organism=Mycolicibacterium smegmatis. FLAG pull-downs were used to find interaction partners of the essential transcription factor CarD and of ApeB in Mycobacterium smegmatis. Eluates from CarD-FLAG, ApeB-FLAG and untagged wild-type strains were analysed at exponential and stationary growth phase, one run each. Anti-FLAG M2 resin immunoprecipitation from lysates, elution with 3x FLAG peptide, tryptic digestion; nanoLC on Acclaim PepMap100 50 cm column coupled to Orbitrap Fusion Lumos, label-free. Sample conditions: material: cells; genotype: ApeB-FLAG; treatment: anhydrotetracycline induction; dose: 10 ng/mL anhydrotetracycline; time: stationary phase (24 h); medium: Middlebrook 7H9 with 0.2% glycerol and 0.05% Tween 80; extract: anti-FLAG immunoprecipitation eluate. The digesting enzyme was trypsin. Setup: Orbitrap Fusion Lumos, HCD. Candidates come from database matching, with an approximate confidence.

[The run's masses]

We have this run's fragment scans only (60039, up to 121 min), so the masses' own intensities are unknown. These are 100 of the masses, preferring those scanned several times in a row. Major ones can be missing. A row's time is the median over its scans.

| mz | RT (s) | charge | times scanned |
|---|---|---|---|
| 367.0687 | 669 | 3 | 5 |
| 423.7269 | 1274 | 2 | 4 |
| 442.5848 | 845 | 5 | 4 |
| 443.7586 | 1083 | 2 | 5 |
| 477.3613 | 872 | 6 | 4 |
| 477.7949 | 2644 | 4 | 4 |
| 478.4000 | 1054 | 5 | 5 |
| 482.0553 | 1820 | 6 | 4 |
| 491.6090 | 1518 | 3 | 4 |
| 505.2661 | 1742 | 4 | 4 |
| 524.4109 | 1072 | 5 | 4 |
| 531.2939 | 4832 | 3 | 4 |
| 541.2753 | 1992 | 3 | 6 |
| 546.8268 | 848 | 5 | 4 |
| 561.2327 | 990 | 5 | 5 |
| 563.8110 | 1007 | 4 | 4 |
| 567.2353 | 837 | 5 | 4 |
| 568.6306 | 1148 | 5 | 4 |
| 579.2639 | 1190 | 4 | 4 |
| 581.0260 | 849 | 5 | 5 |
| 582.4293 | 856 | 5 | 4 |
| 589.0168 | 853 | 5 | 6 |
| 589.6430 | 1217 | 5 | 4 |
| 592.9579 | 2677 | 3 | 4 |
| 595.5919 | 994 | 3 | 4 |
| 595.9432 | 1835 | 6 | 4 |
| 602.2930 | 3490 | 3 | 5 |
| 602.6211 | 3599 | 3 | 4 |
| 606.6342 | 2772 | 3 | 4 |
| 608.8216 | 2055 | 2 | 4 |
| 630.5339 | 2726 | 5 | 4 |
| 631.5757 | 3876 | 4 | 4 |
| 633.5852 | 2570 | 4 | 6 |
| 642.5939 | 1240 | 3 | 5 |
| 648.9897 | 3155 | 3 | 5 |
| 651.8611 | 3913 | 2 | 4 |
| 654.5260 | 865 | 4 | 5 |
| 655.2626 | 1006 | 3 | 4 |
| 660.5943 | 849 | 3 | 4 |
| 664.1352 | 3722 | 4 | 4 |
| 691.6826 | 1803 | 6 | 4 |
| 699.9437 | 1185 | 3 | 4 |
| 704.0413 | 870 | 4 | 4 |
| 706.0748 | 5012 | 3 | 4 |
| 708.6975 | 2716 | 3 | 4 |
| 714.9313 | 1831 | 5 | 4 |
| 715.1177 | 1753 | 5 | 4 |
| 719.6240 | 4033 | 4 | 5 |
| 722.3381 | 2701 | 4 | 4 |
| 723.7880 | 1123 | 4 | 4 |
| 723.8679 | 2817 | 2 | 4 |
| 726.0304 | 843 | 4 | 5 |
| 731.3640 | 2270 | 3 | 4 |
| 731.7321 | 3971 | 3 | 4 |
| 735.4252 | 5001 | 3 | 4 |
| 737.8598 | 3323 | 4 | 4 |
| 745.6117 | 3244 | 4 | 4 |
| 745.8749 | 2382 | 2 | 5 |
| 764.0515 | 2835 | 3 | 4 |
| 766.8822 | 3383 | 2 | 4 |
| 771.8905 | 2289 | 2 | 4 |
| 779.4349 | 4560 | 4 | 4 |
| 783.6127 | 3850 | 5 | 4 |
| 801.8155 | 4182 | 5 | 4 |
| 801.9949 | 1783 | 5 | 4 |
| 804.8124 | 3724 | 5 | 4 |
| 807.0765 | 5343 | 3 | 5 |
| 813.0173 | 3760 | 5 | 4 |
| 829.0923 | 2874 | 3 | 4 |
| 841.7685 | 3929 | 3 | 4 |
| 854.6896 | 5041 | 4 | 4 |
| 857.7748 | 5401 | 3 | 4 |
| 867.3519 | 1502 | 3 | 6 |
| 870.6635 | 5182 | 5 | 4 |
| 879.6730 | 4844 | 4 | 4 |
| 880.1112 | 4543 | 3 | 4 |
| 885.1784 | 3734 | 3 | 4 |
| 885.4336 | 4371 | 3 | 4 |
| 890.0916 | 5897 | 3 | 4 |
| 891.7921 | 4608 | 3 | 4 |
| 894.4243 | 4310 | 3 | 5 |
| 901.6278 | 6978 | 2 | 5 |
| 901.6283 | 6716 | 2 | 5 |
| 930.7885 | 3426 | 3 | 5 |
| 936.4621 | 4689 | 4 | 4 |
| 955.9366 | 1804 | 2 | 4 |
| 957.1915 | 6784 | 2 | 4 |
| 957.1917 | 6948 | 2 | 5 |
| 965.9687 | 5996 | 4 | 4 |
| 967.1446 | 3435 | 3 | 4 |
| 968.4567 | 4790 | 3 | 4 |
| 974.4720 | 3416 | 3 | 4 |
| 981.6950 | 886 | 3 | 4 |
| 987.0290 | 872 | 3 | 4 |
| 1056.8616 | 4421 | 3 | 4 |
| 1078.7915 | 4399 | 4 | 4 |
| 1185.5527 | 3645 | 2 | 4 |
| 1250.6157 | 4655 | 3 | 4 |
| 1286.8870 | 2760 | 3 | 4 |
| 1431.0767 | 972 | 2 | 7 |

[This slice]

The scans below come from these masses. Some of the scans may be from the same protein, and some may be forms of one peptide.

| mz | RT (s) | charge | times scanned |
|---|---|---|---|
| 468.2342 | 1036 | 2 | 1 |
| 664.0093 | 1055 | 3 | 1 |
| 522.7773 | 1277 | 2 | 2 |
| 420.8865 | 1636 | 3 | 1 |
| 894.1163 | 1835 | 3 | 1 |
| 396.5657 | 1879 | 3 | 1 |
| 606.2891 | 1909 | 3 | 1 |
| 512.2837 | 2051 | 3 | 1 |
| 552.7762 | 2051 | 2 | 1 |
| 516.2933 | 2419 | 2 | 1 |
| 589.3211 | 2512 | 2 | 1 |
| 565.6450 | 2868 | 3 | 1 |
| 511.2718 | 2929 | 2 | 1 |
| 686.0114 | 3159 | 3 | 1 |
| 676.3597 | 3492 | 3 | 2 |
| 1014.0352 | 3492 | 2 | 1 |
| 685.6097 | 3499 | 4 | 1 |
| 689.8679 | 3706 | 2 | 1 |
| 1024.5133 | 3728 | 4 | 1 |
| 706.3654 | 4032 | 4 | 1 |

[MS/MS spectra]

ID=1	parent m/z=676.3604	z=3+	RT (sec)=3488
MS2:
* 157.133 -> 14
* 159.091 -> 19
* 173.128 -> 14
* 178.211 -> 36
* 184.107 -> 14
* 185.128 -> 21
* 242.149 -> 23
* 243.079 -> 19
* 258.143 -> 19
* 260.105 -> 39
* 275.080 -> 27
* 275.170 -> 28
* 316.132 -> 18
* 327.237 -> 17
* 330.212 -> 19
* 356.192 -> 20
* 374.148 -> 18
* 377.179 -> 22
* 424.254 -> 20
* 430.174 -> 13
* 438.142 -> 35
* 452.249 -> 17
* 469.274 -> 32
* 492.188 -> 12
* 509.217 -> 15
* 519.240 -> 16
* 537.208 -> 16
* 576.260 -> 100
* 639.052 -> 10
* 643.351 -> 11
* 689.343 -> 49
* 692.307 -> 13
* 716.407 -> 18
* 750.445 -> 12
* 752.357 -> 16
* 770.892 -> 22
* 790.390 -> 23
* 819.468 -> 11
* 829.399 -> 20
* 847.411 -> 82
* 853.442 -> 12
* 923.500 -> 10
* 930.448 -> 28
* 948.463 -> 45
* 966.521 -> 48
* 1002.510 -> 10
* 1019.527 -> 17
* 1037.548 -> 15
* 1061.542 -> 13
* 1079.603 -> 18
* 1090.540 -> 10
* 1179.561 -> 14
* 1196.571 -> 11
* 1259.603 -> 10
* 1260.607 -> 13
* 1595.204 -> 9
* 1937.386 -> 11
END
Candidate: LAGLNPLASELTGTIGEDQK (prob. 0.99)
Source protein: Trehalose monomycolate exporter MmpL3 (mmpL3, A0QP27)
Annotation: 275.17 -> y2, 519.24 -> y4, 576.26 -> y5, 689.34 -> y6, 790.39 -> y7, 847.41 -> y8, 948.46 -> y9, 1061.54 -> y10, 185.13 -> b2, 242.15 -> b3, 469.27 -> b5, 750.45 -> b8, 966.52 -> b10, 1079.60 -> b11, 258.14 -> y2-NH3, 829.40 -> y8-H2O, 930.45 -> y9-H2O, 1259.60 -> y12-H2O, 770.89 -> y15-H2O++, 452.25 -> b5-NH3, 819.47 -> b9-H2O, 157.13 -> a2, 356.19 -> int. AGLN, 1260.61 -> y12-H2O isotope

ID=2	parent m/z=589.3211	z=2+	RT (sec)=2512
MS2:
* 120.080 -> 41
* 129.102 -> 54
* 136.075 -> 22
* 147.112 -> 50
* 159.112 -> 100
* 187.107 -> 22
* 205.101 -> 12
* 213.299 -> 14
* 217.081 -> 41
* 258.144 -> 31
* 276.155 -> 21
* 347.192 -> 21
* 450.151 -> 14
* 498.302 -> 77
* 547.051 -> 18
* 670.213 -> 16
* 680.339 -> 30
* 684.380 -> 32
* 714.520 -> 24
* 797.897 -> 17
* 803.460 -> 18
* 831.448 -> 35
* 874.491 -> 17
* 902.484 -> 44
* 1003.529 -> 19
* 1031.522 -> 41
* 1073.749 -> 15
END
Candidate: RIIDWFAEK (prob. 0.99)
Source protein: Trehalose monomycolate exporter MmpL3 (mmpL3, A0QP27)
Annotation: 147.11 -> y1, 276.16 -> y2, 347.19 -> y3, 680.34 -> y5, 498.30 -> b4, 684.38 -> b5, 831.45 -> b6, 902.48 -> b7, 1031.52 -> b8, 129.10 -> y1-H2O, 258.14 -> y2-H2O, 1003.53 -> y8-H2O, 874.49 -> a7, 120.08 -> imm(F)

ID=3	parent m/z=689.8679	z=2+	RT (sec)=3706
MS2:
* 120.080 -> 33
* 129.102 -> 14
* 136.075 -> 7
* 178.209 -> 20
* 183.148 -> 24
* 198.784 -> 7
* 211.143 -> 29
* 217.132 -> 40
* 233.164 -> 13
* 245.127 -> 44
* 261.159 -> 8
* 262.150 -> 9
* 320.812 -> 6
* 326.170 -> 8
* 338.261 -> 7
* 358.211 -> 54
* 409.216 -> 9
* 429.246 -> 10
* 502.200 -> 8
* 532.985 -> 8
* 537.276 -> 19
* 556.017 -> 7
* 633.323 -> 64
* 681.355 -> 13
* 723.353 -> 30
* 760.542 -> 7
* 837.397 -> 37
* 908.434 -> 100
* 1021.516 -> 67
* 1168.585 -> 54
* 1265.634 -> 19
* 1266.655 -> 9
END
Candidate: IPFLANWQFSR (prob. 0.99)
Source protein: Trehalose monomycolate exporter MmpL3 (mmpL3, A0QP27)
Annotation: 262.15 -> y2, 409.22 -> y3, 537.28 -> y4, 723.35 -> y5, 837.40 -> y6, 908.43 -> y7, 1021.52 -> y8, 1168.59 -> y9, 1265.63 -> y10, 633.32 -> y10++, 211.14 -> b2, 358.21 -> b3, 183.15 -> a2, 681.36 -> parent-NH3++, 217.13 -> int. PF-CO, 233.16 -> int. FL-CO, 245.13 -> int. PF, 261.16 -> int. FL, 429.25 -> int. PFLA, 120.08 -> imm(F)

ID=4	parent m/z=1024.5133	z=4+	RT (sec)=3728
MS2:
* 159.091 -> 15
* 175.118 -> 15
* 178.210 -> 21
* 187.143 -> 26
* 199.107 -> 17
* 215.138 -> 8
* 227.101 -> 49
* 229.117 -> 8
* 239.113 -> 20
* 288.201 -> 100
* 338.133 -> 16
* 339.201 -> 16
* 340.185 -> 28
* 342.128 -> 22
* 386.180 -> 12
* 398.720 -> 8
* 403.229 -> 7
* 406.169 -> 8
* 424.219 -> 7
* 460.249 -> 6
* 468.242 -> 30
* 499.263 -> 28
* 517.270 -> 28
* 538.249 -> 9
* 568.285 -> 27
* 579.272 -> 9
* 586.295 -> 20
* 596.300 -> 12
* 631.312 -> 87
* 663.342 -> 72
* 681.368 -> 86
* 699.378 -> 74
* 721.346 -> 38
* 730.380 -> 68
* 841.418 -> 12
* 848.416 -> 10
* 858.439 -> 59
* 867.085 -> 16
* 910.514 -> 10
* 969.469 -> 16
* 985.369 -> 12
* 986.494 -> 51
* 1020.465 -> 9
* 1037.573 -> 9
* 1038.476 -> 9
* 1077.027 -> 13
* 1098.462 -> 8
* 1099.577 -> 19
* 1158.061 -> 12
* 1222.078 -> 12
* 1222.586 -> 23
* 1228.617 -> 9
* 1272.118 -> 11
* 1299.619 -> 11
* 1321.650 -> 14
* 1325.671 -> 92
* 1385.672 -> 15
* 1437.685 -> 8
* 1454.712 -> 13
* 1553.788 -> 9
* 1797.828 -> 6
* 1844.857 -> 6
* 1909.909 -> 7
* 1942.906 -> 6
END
Candidate: HTFISIPLQGDDDDEILKNYQVVEPELQQVNGGDIR (prob. 0.99)
Source protein: Trehalose monomycolate exporter MmpL3 (mmpL3, A0QP27)
Annotation: 175.12 -> y1, 288.20 -> y2, 403.23 -> y3, 460.25 -> y4, 517.27 -> y5, 631.31 -> y6, 730.38 -> y7, 858.44 -> y8, 986.49 -> y9, 1099.58 -> y10, 1228.62 -> y11, 1325.67 -> y12, 663.34 -> y12++, 1454.71 -> y13, 1553.79 -> y14, 239.11 -> b2, 386.18 -> b3, 499.26 -> b4, 586.30 -> b5, 699.38 -> b6, 398.72 -> b7++, 1037.57 -> b9, 1909.91 -> b17, 1158.06 -> b20++, 1222.08 -> b21++, 1385.67 -> b24++, 841.42 -> y8-NH3, 969.47 -> y9-NH3, 1437.69 -> y13-NH3, 568.29 -> b5-H2O, 681.37 -> b6-H2O, 199.11 -> int. EP-CO, 227.10 -> int. EP, 229.12 -> int. VE, 339.20 -> int. PLQ, 340.19 -> int. PEL, 406.17 -> int. NYQ, 468.24 -> int. PELQ, 596.30 -> int. PELQQ, 1222.59 -> b21++ isotope

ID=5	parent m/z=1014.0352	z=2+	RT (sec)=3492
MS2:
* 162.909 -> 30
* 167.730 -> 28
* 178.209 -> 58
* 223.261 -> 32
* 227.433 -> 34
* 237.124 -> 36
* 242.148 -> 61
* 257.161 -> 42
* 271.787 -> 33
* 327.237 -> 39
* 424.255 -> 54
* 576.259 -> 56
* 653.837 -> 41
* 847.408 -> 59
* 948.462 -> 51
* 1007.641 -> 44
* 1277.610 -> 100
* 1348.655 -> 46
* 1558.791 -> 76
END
Same neutral mass as scan 1, at another charge and at about the same time. Recurring here: that scan's b3, y5, y8 and y9.
Candidate: LAGLNPLASELTGTIGEDQK (prob. 0.90)
Source protein: Trehalose monomycolate exporter MmpL3 (mmpL3, A0QP27)
Annotation: 576.26 -> y5, 847.41 -> y8, 948.46 -> y9, 1277.61 -> y12, 1348.66 -> y13, 1558.79 -> y15, 242.15 -> b3, 257.16 -> y2-H2O

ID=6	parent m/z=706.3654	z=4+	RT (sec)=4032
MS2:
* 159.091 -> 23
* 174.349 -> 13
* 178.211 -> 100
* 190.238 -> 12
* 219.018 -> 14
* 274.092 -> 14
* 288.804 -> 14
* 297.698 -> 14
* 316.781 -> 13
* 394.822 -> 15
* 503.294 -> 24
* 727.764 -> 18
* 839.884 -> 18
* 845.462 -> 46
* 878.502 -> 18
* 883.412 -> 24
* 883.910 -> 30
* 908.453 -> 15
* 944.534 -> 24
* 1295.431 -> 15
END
Candidate: VTEELDQVVKDHEDQIVGWVGWLK (prob. 0.60)
Source protein: Trehalose monomycolate exporter MmpL3 (mmpL3, A0QP27), if the peptide is right
Annotation: 503.29 -> y4, 845.46 -> y7, 944.53 -> y8, 908.45 -> y23+++, 883.41 -> b15++, 159.09 -> imm(W), 883.91 -> b15++ isotope

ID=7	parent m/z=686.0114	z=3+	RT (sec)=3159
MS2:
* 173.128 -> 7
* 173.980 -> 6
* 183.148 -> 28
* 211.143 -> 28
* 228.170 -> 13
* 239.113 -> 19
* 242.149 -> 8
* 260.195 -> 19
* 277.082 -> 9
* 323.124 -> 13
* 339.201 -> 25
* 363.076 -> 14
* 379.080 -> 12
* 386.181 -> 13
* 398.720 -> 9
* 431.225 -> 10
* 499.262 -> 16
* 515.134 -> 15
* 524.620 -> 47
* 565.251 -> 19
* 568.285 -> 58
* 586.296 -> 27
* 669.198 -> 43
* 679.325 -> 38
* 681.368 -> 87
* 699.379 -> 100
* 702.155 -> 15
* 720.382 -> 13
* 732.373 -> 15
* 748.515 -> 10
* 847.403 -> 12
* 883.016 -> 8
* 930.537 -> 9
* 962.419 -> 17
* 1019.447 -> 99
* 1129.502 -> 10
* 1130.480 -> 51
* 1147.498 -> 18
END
Compared with scan 4, the neutral mass is about 2039.01 Da lighter. Recurring here: that scan's b2, b3, b4, b5, b6 and b7++.
Candidate: HTFISIPLQGDDDDEILK (prob. 0.99)
Source protein: Trehalose monomycolate exporter MmpL3 (mmpL3, A0QP27)
Annotation: 260.20 -> y2, 732.37 -> y6, 847.40 -> y7, 962.42 -> y8, 1019.45 -> y9, 1147.50 -> y10, 679.33 -> y12++, 239.11 -> b2, 386.18 -> b3, 499.26 -> b4, 586.30 -> b5, 699.38 -> b6, 398.72 -> b7++, 1129.50 -> y10-H2O, 1130.48 -> y10-NH3, 565.25 -> y10-H2O++, 568.29 -> b5-H2O, 681.37 -> b6-H2O, 183.15 -> int. IP-CO, 211.14 -> int. IP, 242.15 -> int. LQ, 339.20 -> int. PLQ

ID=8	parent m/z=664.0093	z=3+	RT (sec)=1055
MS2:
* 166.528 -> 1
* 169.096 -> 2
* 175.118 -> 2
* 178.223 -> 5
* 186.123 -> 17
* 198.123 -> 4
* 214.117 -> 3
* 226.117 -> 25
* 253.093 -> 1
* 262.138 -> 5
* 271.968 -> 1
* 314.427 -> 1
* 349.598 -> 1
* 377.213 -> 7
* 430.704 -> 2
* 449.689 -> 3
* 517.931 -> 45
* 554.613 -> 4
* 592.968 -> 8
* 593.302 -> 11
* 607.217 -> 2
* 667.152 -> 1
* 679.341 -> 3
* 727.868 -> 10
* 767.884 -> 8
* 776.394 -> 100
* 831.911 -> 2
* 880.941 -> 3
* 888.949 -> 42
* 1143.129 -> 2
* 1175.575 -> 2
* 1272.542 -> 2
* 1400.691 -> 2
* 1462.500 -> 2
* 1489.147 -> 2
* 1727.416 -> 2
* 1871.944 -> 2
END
Candidate: NVPQPPAQPQRPSTDTTR (prob. 0.90)
Source protein: Trehalose monomycolate exporter MmpL3 (mmpL3, A0QP27)
Annotation: 175.12 -> y1, 377.21 -> y3, 679.34 -> y12++, 727.87 -> y13++, 776.39 -> y14++, 888.95 -> y16++, 592.97 -> y16+++, 214.12 -> b2, 767.88 -> y14-NH3++, 831.91 -> y15-NH3++, 186.12 -> a2, 169.10 -> int. PA, 198.12 -> int. PQ-CO, 226.12 -> int. PQ, 593.30 -> y16+++ isotope

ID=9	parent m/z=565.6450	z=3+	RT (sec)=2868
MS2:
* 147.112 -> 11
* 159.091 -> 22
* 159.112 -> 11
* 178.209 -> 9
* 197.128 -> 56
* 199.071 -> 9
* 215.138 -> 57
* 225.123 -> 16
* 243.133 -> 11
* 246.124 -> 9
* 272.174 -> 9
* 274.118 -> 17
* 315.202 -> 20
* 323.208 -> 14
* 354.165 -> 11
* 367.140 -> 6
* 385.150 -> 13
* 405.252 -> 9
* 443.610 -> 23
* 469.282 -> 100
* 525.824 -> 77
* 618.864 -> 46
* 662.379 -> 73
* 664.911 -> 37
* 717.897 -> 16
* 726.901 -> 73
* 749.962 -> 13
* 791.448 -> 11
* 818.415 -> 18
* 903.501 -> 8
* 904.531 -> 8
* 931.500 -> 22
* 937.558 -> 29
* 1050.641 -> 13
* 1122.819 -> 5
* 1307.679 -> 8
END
Candidate: EIESWLGALRGPAPAK (prob. 0.99)
Source protein: Trehalose monomycolate exporter MmpL3 (mmpL3, A0QP27)
Annotation: 147.11 -> y1, 315.20 -> y3, 405.25 -> y8++, 937.56 -> y10, 469.28 -> y10++, 1050.64 -> y11, 525.82 -> y11++, 618.86 -> y12++, 662.38 -> y13++, 726.90 -> y14++, 243.13 -> b2, 717.90 -> y14-H2O++, 225.12 -> b2-H2O, 354.17 -> b3-H2O, 215.14 -> a2, 246.12 -> int. SW-CO, 274.12 -> int. SW, 159.09 -> imm(W)

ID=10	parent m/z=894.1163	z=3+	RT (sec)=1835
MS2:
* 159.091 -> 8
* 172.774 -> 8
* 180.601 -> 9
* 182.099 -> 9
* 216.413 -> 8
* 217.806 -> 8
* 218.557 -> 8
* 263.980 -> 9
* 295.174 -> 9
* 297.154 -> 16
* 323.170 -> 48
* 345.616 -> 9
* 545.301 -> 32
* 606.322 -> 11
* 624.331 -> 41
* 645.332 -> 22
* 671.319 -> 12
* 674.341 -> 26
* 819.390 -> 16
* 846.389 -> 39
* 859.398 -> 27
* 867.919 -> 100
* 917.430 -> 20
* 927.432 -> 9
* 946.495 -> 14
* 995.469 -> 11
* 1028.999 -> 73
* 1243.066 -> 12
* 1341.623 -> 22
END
Candidate: ISTPPQPPQPPQAPAQQAGDEPATTR (prob. 0.90)
Source protein: Trehalose monomycolate exporter MmpL3 (mmpL3, A0QP27)
Annotation: 545.30 -> y5, 674.34 -> y6, 846.39 -> y8, 917.43 -> y9, 1341.62 -> y13, 671.32 -> y13++, 819.39 -> y16++, 867.92 -> y17++, 1029.00 -> y20++, 624.33 -> b6, 946.50 -> b9, 859.40 -> y17-NH3++, 606.32 -> b6-H2O, 297.15 -> int. PQA, 323.17 -> int. PPQ, 645.33 -> int. PPQPPQ

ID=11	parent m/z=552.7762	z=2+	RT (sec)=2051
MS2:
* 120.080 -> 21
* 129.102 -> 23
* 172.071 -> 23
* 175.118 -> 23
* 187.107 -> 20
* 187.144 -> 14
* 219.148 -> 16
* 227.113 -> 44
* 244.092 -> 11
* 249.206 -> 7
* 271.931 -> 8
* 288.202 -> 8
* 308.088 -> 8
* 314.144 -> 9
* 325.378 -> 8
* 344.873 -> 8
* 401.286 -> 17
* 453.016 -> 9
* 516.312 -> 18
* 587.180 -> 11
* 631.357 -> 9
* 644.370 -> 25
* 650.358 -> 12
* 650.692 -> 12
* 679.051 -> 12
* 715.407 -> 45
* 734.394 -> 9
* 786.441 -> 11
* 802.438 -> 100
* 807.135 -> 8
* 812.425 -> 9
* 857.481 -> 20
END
Candidate: GGGMSAQDLLR (prob. 0.99)
Source protein: Trehalose monomycolate exporter MmpL3 (mmpL3, A0QP27)
Annotation: 175.12 -> y1, 288.20 -> y2, 401.29 -> y3, 516.31 -> y4, 644.37 -> y5, 715.41 -> y6, 802.44 -> y7, 172.07 -> b3, 244.09 -> int. QD

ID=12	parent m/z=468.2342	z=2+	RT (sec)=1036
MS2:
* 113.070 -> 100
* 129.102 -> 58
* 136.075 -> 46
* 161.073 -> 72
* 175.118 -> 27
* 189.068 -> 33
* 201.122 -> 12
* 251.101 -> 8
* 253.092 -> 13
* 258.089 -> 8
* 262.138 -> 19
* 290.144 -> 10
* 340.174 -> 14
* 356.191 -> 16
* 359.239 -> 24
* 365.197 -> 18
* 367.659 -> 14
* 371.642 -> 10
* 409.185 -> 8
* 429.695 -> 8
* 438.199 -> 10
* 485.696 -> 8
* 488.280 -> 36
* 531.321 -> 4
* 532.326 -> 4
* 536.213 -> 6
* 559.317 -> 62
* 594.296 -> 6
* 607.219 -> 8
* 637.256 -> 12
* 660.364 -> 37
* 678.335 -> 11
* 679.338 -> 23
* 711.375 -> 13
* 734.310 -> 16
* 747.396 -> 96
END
Candidate: GMSTAEAIR (prob. 0.99)
Source protein: Trehalose monomycolate exporter MmpL3 (mmpL3, A0QP27)
Annotation: 175.12 -> y1, 359.24 -> y3, 488.28 -> y4, 559.32 -> y5, 660.36 -> y6, 747.40 -> y7, 189.07 -> b2, 365.20 -> y7-H2O++, 258.09 -> b3-H2O, 161.07 -> a2

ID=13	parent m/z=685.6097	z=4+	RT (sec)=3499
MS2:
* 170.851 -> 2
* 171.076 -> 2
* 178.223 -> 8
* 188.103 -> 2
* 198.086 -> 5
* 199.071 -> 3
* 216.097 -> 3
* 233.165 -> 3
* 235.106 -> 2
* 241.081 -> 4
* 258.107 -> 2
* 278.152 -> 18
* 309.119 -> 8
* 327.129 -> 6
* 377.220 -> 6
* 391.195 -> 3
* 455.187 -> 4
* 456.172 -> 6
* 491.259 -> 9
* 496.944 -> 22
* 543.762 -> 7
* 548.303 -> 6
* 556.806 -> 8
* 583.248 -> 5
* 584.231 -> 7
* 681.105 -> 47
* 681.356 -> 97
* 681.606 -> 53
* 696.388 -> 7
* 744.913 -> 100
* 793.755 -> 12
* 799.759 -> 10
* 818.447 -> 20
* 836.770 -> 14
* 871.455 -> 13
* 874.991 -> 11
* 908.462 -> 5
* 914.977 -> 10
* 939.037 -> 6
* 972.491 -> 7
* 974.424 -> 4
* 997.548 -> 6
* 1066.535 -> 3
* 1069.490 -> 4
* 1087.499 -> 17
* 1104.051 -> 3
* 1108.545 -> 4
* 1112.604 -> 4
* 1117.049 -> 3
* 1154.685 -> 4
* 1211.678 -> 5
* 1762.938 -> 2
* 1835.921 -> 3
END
Candidate: QSQEQFDKLFPGFRTEPLTLVMK (prob. 0.90)
Source protein: Trehalose monomycolate exporter MmpL3 (mmpL3, A0QP27)
Annotation: 278.15 -> y2, 377.22 -> y3, 696.39 -> y12++, 744.91 -> y13++, 496.94 -> y13+++, 818.45 -> y14++, 874.99 -> y15++, 939.04 -> y16++, 216.10 -> b2, 198.09 -> b2-H2O, 199.07 -> b2-NH3, 327.13 -> b3-NH3, 455.19 -> b4-H2O, 456.17 -> b4-NH3, 583.25 -> b5-H2O, 584.23 -> b5-NH3, 974.42 -> b8-NH3, 1087.50 -> b9-NH3, 543.76 -> b9-H2O++, 1117.05 -> b19-NH3++, 188.10 -> a2, 681.11 -> parent-H2O++++, 681.36 -> parent-NH3++++, 258.11 -> int. QE, 391.20 -> int. FDK, 681.61 -> parent-NH3++++ isotope

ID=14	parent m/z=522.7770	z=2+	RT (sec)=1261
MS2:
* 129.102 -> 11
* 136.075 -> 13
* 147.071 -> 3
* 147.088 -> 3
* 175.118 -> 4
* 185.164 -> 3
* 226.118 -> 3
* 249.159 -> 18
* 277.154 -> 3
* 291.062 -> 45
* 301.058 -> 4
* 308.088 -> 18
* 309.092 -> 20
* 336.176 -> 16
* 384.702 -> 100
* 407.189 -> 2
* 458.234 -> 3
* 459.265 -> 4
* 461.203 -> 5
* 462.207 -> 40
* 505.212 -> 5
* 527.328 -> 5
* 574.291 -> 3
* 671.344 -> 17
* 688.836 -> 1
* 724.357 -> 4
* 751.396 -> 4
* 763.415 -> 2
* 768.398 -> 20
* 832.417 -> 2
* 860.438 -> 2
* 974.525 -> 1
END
Candidate: YLPPDNAVR (prob. 0.99)
Source protein: Trehalose monomycolate exporter MmpL3 (mmpL3, A0QP27)
Annotation: 175.12 -> y1, 459.27 -> y4, 574.29 -> y5, 671.34 -> y6, 336.18 -> y6++, 768.40 -> y7, 384.70 -> y7++, 277.15 -> b2, 249.16 -> a2, 136.08 -> imm(Y)

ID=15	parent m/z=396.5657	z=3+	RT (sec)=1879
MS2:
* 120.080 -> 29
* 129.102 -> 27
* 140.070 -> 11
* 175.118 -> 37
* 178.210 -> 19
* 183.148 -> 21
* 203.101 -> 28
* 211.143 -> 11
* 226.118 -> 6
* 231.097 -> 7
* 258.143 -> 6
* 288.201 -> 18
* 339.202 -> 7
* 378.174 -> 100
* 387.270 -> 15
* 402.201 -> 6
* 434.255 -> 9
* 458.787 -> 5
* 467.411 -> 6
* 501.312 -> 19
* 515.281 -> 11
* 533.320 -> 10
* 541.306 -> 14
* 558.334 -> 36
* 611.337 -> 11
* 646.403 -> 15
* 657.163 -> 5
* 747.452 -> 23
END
Candidate: TEPLTLVMKR (prob. 0.99)
Source protein: Trehalose monomycolate exporter MmpL3 (mmpL3, A0QP27)
Annotation: 175.12 -> y1, 434.26 -> y3, 533.32 -> y4, 646.40 -> y5, 747.45 -> y6, 231.10 -> b2, 203.10 -> a2

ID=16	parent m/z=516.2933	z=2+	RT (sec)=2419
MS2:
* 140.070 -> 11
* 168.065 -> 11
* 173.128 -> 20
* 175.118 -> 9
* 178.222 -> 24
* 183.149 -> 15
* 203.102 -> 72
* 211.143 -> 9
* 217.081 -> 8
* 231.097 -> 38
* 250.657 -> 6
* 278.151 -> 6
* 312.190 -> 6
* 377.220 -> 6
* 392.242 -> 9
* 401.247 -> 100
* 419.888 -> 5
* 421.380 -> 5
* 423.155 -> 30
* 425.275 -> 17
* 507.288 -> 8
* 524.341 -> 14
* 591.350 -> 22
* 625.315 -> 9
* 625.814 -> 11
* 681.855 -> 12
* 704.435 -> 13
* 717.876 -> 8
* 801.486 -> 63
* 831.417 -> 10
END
Against scan 15, the neutral mass is about 156.10 Da lighter. The peaks in common include scan 15's b2. Moved by the same mass: scan 15's y3 to 278.15 (y2 here), y4 to 377.22 (y3 here), y6 to 591.35 (y5 here).
Candidate: TEPLTLVMK (prob. 0.99)
Source protein: Trehalose monomycolate exporter MmpL3 (mmpL3, A0QP27)
Annotation: 278.15 -> y2, 377.22 -> y3, 591.35 -> y5, 704.44 -> y6, 801.49 -> y7, 401.25 -> y7++, 231.10 -> b2, 392.24 -> y7-H2O++, 203.10 -> a2, 507.29 -> parent-H2O++, 183.15 -> int. PL-CO, 211.14 -> int. PL, 312.19 -> int. PLT, 425.28 -> int. PLTL, 524.34 -> int. PLTLV

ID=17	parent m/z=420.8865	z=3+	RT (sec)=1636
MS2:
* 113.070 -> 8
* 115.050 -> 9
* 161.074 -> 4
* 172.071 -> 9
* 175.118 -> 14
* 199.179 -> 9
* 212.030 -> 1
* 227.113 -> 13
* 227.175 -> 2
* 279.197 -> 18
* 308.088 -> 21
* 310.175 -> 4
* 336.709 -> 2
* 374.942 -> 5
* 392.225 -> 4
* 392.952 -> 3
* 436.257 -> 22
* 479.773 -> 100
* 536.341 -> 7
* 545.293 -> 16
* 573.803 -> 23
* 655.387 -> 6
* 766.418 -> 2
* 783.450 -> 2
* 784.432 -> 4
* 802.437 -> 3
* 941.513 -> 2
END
Candidate: GGGMSAQDLLRR (prob. 0.99)
Source protein: Trehalose monomycolate exporter MmpL3 (mmpL3, A0QP27)
Annotation: 175.12 -> y1, 279.20 -> y4++, 336.71 -> y5++, 436.26 -> y7++, 479.77 -> y8++, 545.29 -> y9++, 573.80 -> y10++, 115.05 -> b2, 172.07 -> b3, 655.39 -> y5-NH3, 783.45 -> y6-NH3, 392.23 -> y6-NH3++, 941.51 -> y8-NH3, 199.18 -> int. LL-CO, 227.18 -> int. LL

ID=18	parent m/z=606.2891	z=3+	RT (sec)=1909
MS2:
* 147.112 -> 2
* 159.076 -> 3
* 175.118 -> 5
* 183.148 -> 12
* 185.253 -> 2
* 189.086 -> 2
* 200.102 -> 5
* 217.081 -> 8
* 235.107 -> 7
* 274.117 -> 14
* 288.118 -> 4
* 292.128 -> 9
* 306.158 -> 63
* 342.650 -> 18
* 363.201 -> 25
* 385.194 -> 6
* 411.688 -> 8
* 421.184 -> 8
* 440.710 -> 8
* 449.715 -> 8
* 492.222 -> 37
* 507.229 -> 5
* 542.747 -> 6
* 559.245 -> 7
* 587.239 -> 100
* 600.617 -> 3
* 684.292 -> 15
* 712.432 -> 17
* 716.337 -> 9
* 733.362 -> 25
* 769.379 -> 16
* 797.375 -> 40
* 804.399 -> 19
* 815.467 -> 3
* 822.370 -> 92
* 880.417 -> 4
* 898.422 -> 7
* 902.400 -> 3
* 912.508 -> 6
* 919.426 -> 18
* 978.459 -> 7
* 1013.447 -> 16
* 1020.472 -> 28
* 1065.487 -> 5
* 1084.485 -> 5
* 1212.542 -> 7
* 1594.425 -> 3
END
Candidate: REDGEPITDAQIADMR (prob. 0.99)
Source protein: Trehalose monomycolate exporter MmpL3 (mmpL3, A0QP27)
Annotation: 175.12 -> y1, 306.16 -> y2, 421.18 -> y3, 492.22 -> y4, 733.36 -> y6, 804.40 -> y7, 919.43 -> y8, 1020.47 -> y9, 587.24 -> b5, 684.29 -> b6, 342.65 -> b6++, 797.38 -> b7, 898.42 -> b8, 449.72 -> b8++, 1013.45 -> b9, 507.23 -> b9++, 1084.49 -> b10, 542.75 -> b10++, 1212.54 -> b11, 716.34 -> y6-NH3, 902.40 -> y8-NH3, 880.42 -> b8-H2O, 440.71 -> b8-H2O++, 559.25 -> a5, 769.38 -> a7, 189.09 -> int. TD-CO, 200.10 -> int. AQ, 217.08 -> int. TD, 288.12 -> int. TDA

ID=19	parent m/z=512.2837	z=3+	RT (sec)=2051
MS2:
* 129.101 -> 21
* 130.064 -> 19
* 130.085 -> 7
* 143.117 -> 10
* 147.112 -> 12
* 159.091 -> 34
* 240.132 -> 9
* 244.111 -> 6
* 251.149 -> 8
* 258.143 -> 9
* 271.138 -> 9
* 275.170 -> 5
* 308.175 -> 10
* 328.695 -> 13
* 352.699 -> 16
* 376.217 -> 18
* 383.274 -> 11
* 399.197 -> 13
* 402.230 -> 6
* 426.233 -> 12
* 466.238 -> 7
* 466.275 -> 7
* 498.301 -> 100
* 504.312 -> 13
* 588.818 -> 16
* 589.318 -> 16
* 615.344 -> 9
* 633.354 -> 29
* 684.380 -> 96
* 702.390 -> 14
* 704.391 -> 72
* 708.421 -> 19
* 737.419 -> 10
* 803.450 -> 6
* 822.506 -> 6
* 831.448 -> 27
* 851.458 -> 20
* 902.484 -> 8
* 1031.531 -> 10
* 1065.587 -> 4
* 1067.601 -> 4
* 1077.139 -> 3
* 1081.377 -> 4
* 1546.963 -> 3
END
Compared with scan 2, the neutral mass is about 357.20 Da heavier. The peaks in common include that scan's b4, b5, b6, b7, b8 and y1. Shifted by that mass: that scan's y2 to 633.35 (y5 here), y3 to 704.39 (y6 here).
Candidate: RIIDWFAEKTQK (prob. 0.99)
Source protein: Trehalose monomycolate exporter MmpL3 (mmpL3, A0QP27)
Annotation: 147.11 -> y1, 275.17 -> y2, 376.22 -> y3, 504.31 -> y4, 633.35 -> y5, 704.39 -> y6, 352.70 -> y6++, 851.46 -> y7, 426.23 -> y7++, 383.27 -> b3, 498.30 -> b4, 684.38 -> b5, 831.45 -> b6, 902.48 -> b7, 1031.53 -> b8, 129.10 -> y1-H2O, 130.09 -> y1-NH3, 258.14 -> y2-NH3, 615.34 -> y5-H2O, 308.18 -> y5-H2O++, 803.45 -> a6, 159.09 -> imm(W)

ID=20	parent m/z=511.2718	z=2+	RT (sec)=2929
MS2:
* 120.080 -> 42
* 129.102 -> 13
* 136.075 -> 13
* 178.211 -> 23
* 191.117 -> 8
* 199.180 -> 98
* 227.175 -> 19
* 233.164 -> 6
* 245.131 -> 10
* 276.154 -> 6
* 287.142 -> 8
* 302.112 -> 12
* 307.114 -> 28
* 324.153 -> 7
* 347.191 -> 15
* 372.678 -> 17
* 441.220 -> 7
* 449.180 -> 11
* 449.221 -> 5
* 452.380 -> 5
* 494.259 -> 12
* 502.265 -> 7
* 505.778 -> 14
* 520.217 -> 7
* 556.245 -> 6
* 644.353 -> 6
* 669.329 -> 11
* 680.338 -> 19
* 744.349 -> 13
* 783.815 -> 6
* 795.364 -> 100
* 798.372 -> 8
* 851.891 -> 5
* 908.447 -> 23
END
Compared with scan 2, this peptide measures about 156.10 Da lighter. The peaks in common include scan 2's y2, y3 and y5.
Candidate: IIDWFAEK (prob. 0.99)
Source protein: Trehalose monomycolate exporter MmpL3 (mmpL3, A0QP27)
Annotation: 276.15 -> y2, 347.19 -> y3, 494.26 -> y4, 680.34 -> y5, 795.36 -> y6, 908.45 -> y7, 227.18 -> b2, 129.10 -> y1-H2O, 199.18 -> a2, 502.27 -> parent-H2O++, 302.11 -> int. DW, 449.18 -> int. DWF, 520.22 -> int. DWFA, 120.08 -> imm(F)

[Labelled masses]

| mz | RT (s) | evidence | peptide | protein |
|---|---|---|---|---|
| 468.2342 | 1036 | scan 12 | GMSTAEAIR | mmpL3 |
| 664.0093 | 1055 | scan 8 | NVPQPPAQPQRPSTDTTR | mmpL3 |
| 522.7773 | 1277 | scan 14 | YLPPDNAVR | mmpL3 |
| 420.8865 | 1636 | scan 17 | GGGMSAQDLLRR | mmpL3 |
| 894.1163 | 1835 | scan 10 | ISTPPQPPQPPQAPAQQAGDEPATTR | mmpL3 |
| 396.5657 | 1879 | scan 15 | TEPLTLVMKR | mmpL3 |
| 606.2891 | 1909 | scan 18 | REDGEPITDAQIADMR | mmpL3 |
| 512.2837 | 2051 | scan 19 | RIIDWFAEKTQK | mmpL3 |
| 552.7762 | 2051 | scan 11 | GGGMSAQDLLR | mmpL3 |
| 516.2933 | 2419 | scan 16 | TEPLTLVMK | mmpL3 |
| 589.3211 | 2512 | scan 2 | RIIDWFAEK | mmpL3 |
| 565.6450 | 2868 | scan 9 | EIESWLGALRGPAPAK | mmpL3 |
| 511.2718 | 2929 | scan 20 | IIDWFAEK | mmpL3 |
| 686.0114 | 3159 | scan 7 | HTFISIPLQGDDDDEILK | mmpL3 |
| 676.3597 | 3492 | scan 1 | LAGLNPLASELTGTIGEDQK | mmpL3 |
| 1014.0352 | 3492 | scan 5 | LAGLNPLASELTGTIGEDQK | mmpL3 |
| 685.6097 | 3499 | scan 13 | QSQEQFDKLFPGFRTEPLTLVMK | mmpL3 |
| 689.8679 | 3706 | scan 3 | IPFLANWQFSR | mmpL3 |
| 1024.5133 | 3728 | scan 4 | HTFISIPLQGDDDDEILKNYQVVEPELQQVNGGDIR | mmpL3 |
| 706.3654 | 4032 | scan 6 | VTEELDQVVKDHEDQIVGWVGWLK (uncertain) | mmpL3, if the peptide is right |

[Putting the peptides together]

- Scans 1, 2, 3, 4, 5, 7, 8, 9, 10, 11, 12, 13, 14, 15, 16, 17, 18, 19 and 20: 18 peptides of Trehalose monomycolate exporter MmpL3 (mmpL3, A0QP27). These scans cover residues 132-187, 356-378, 431-478, 661-669, 817-842, 891-924 and 998-1009 of its 1013 residues. Scan 6 may belong here too.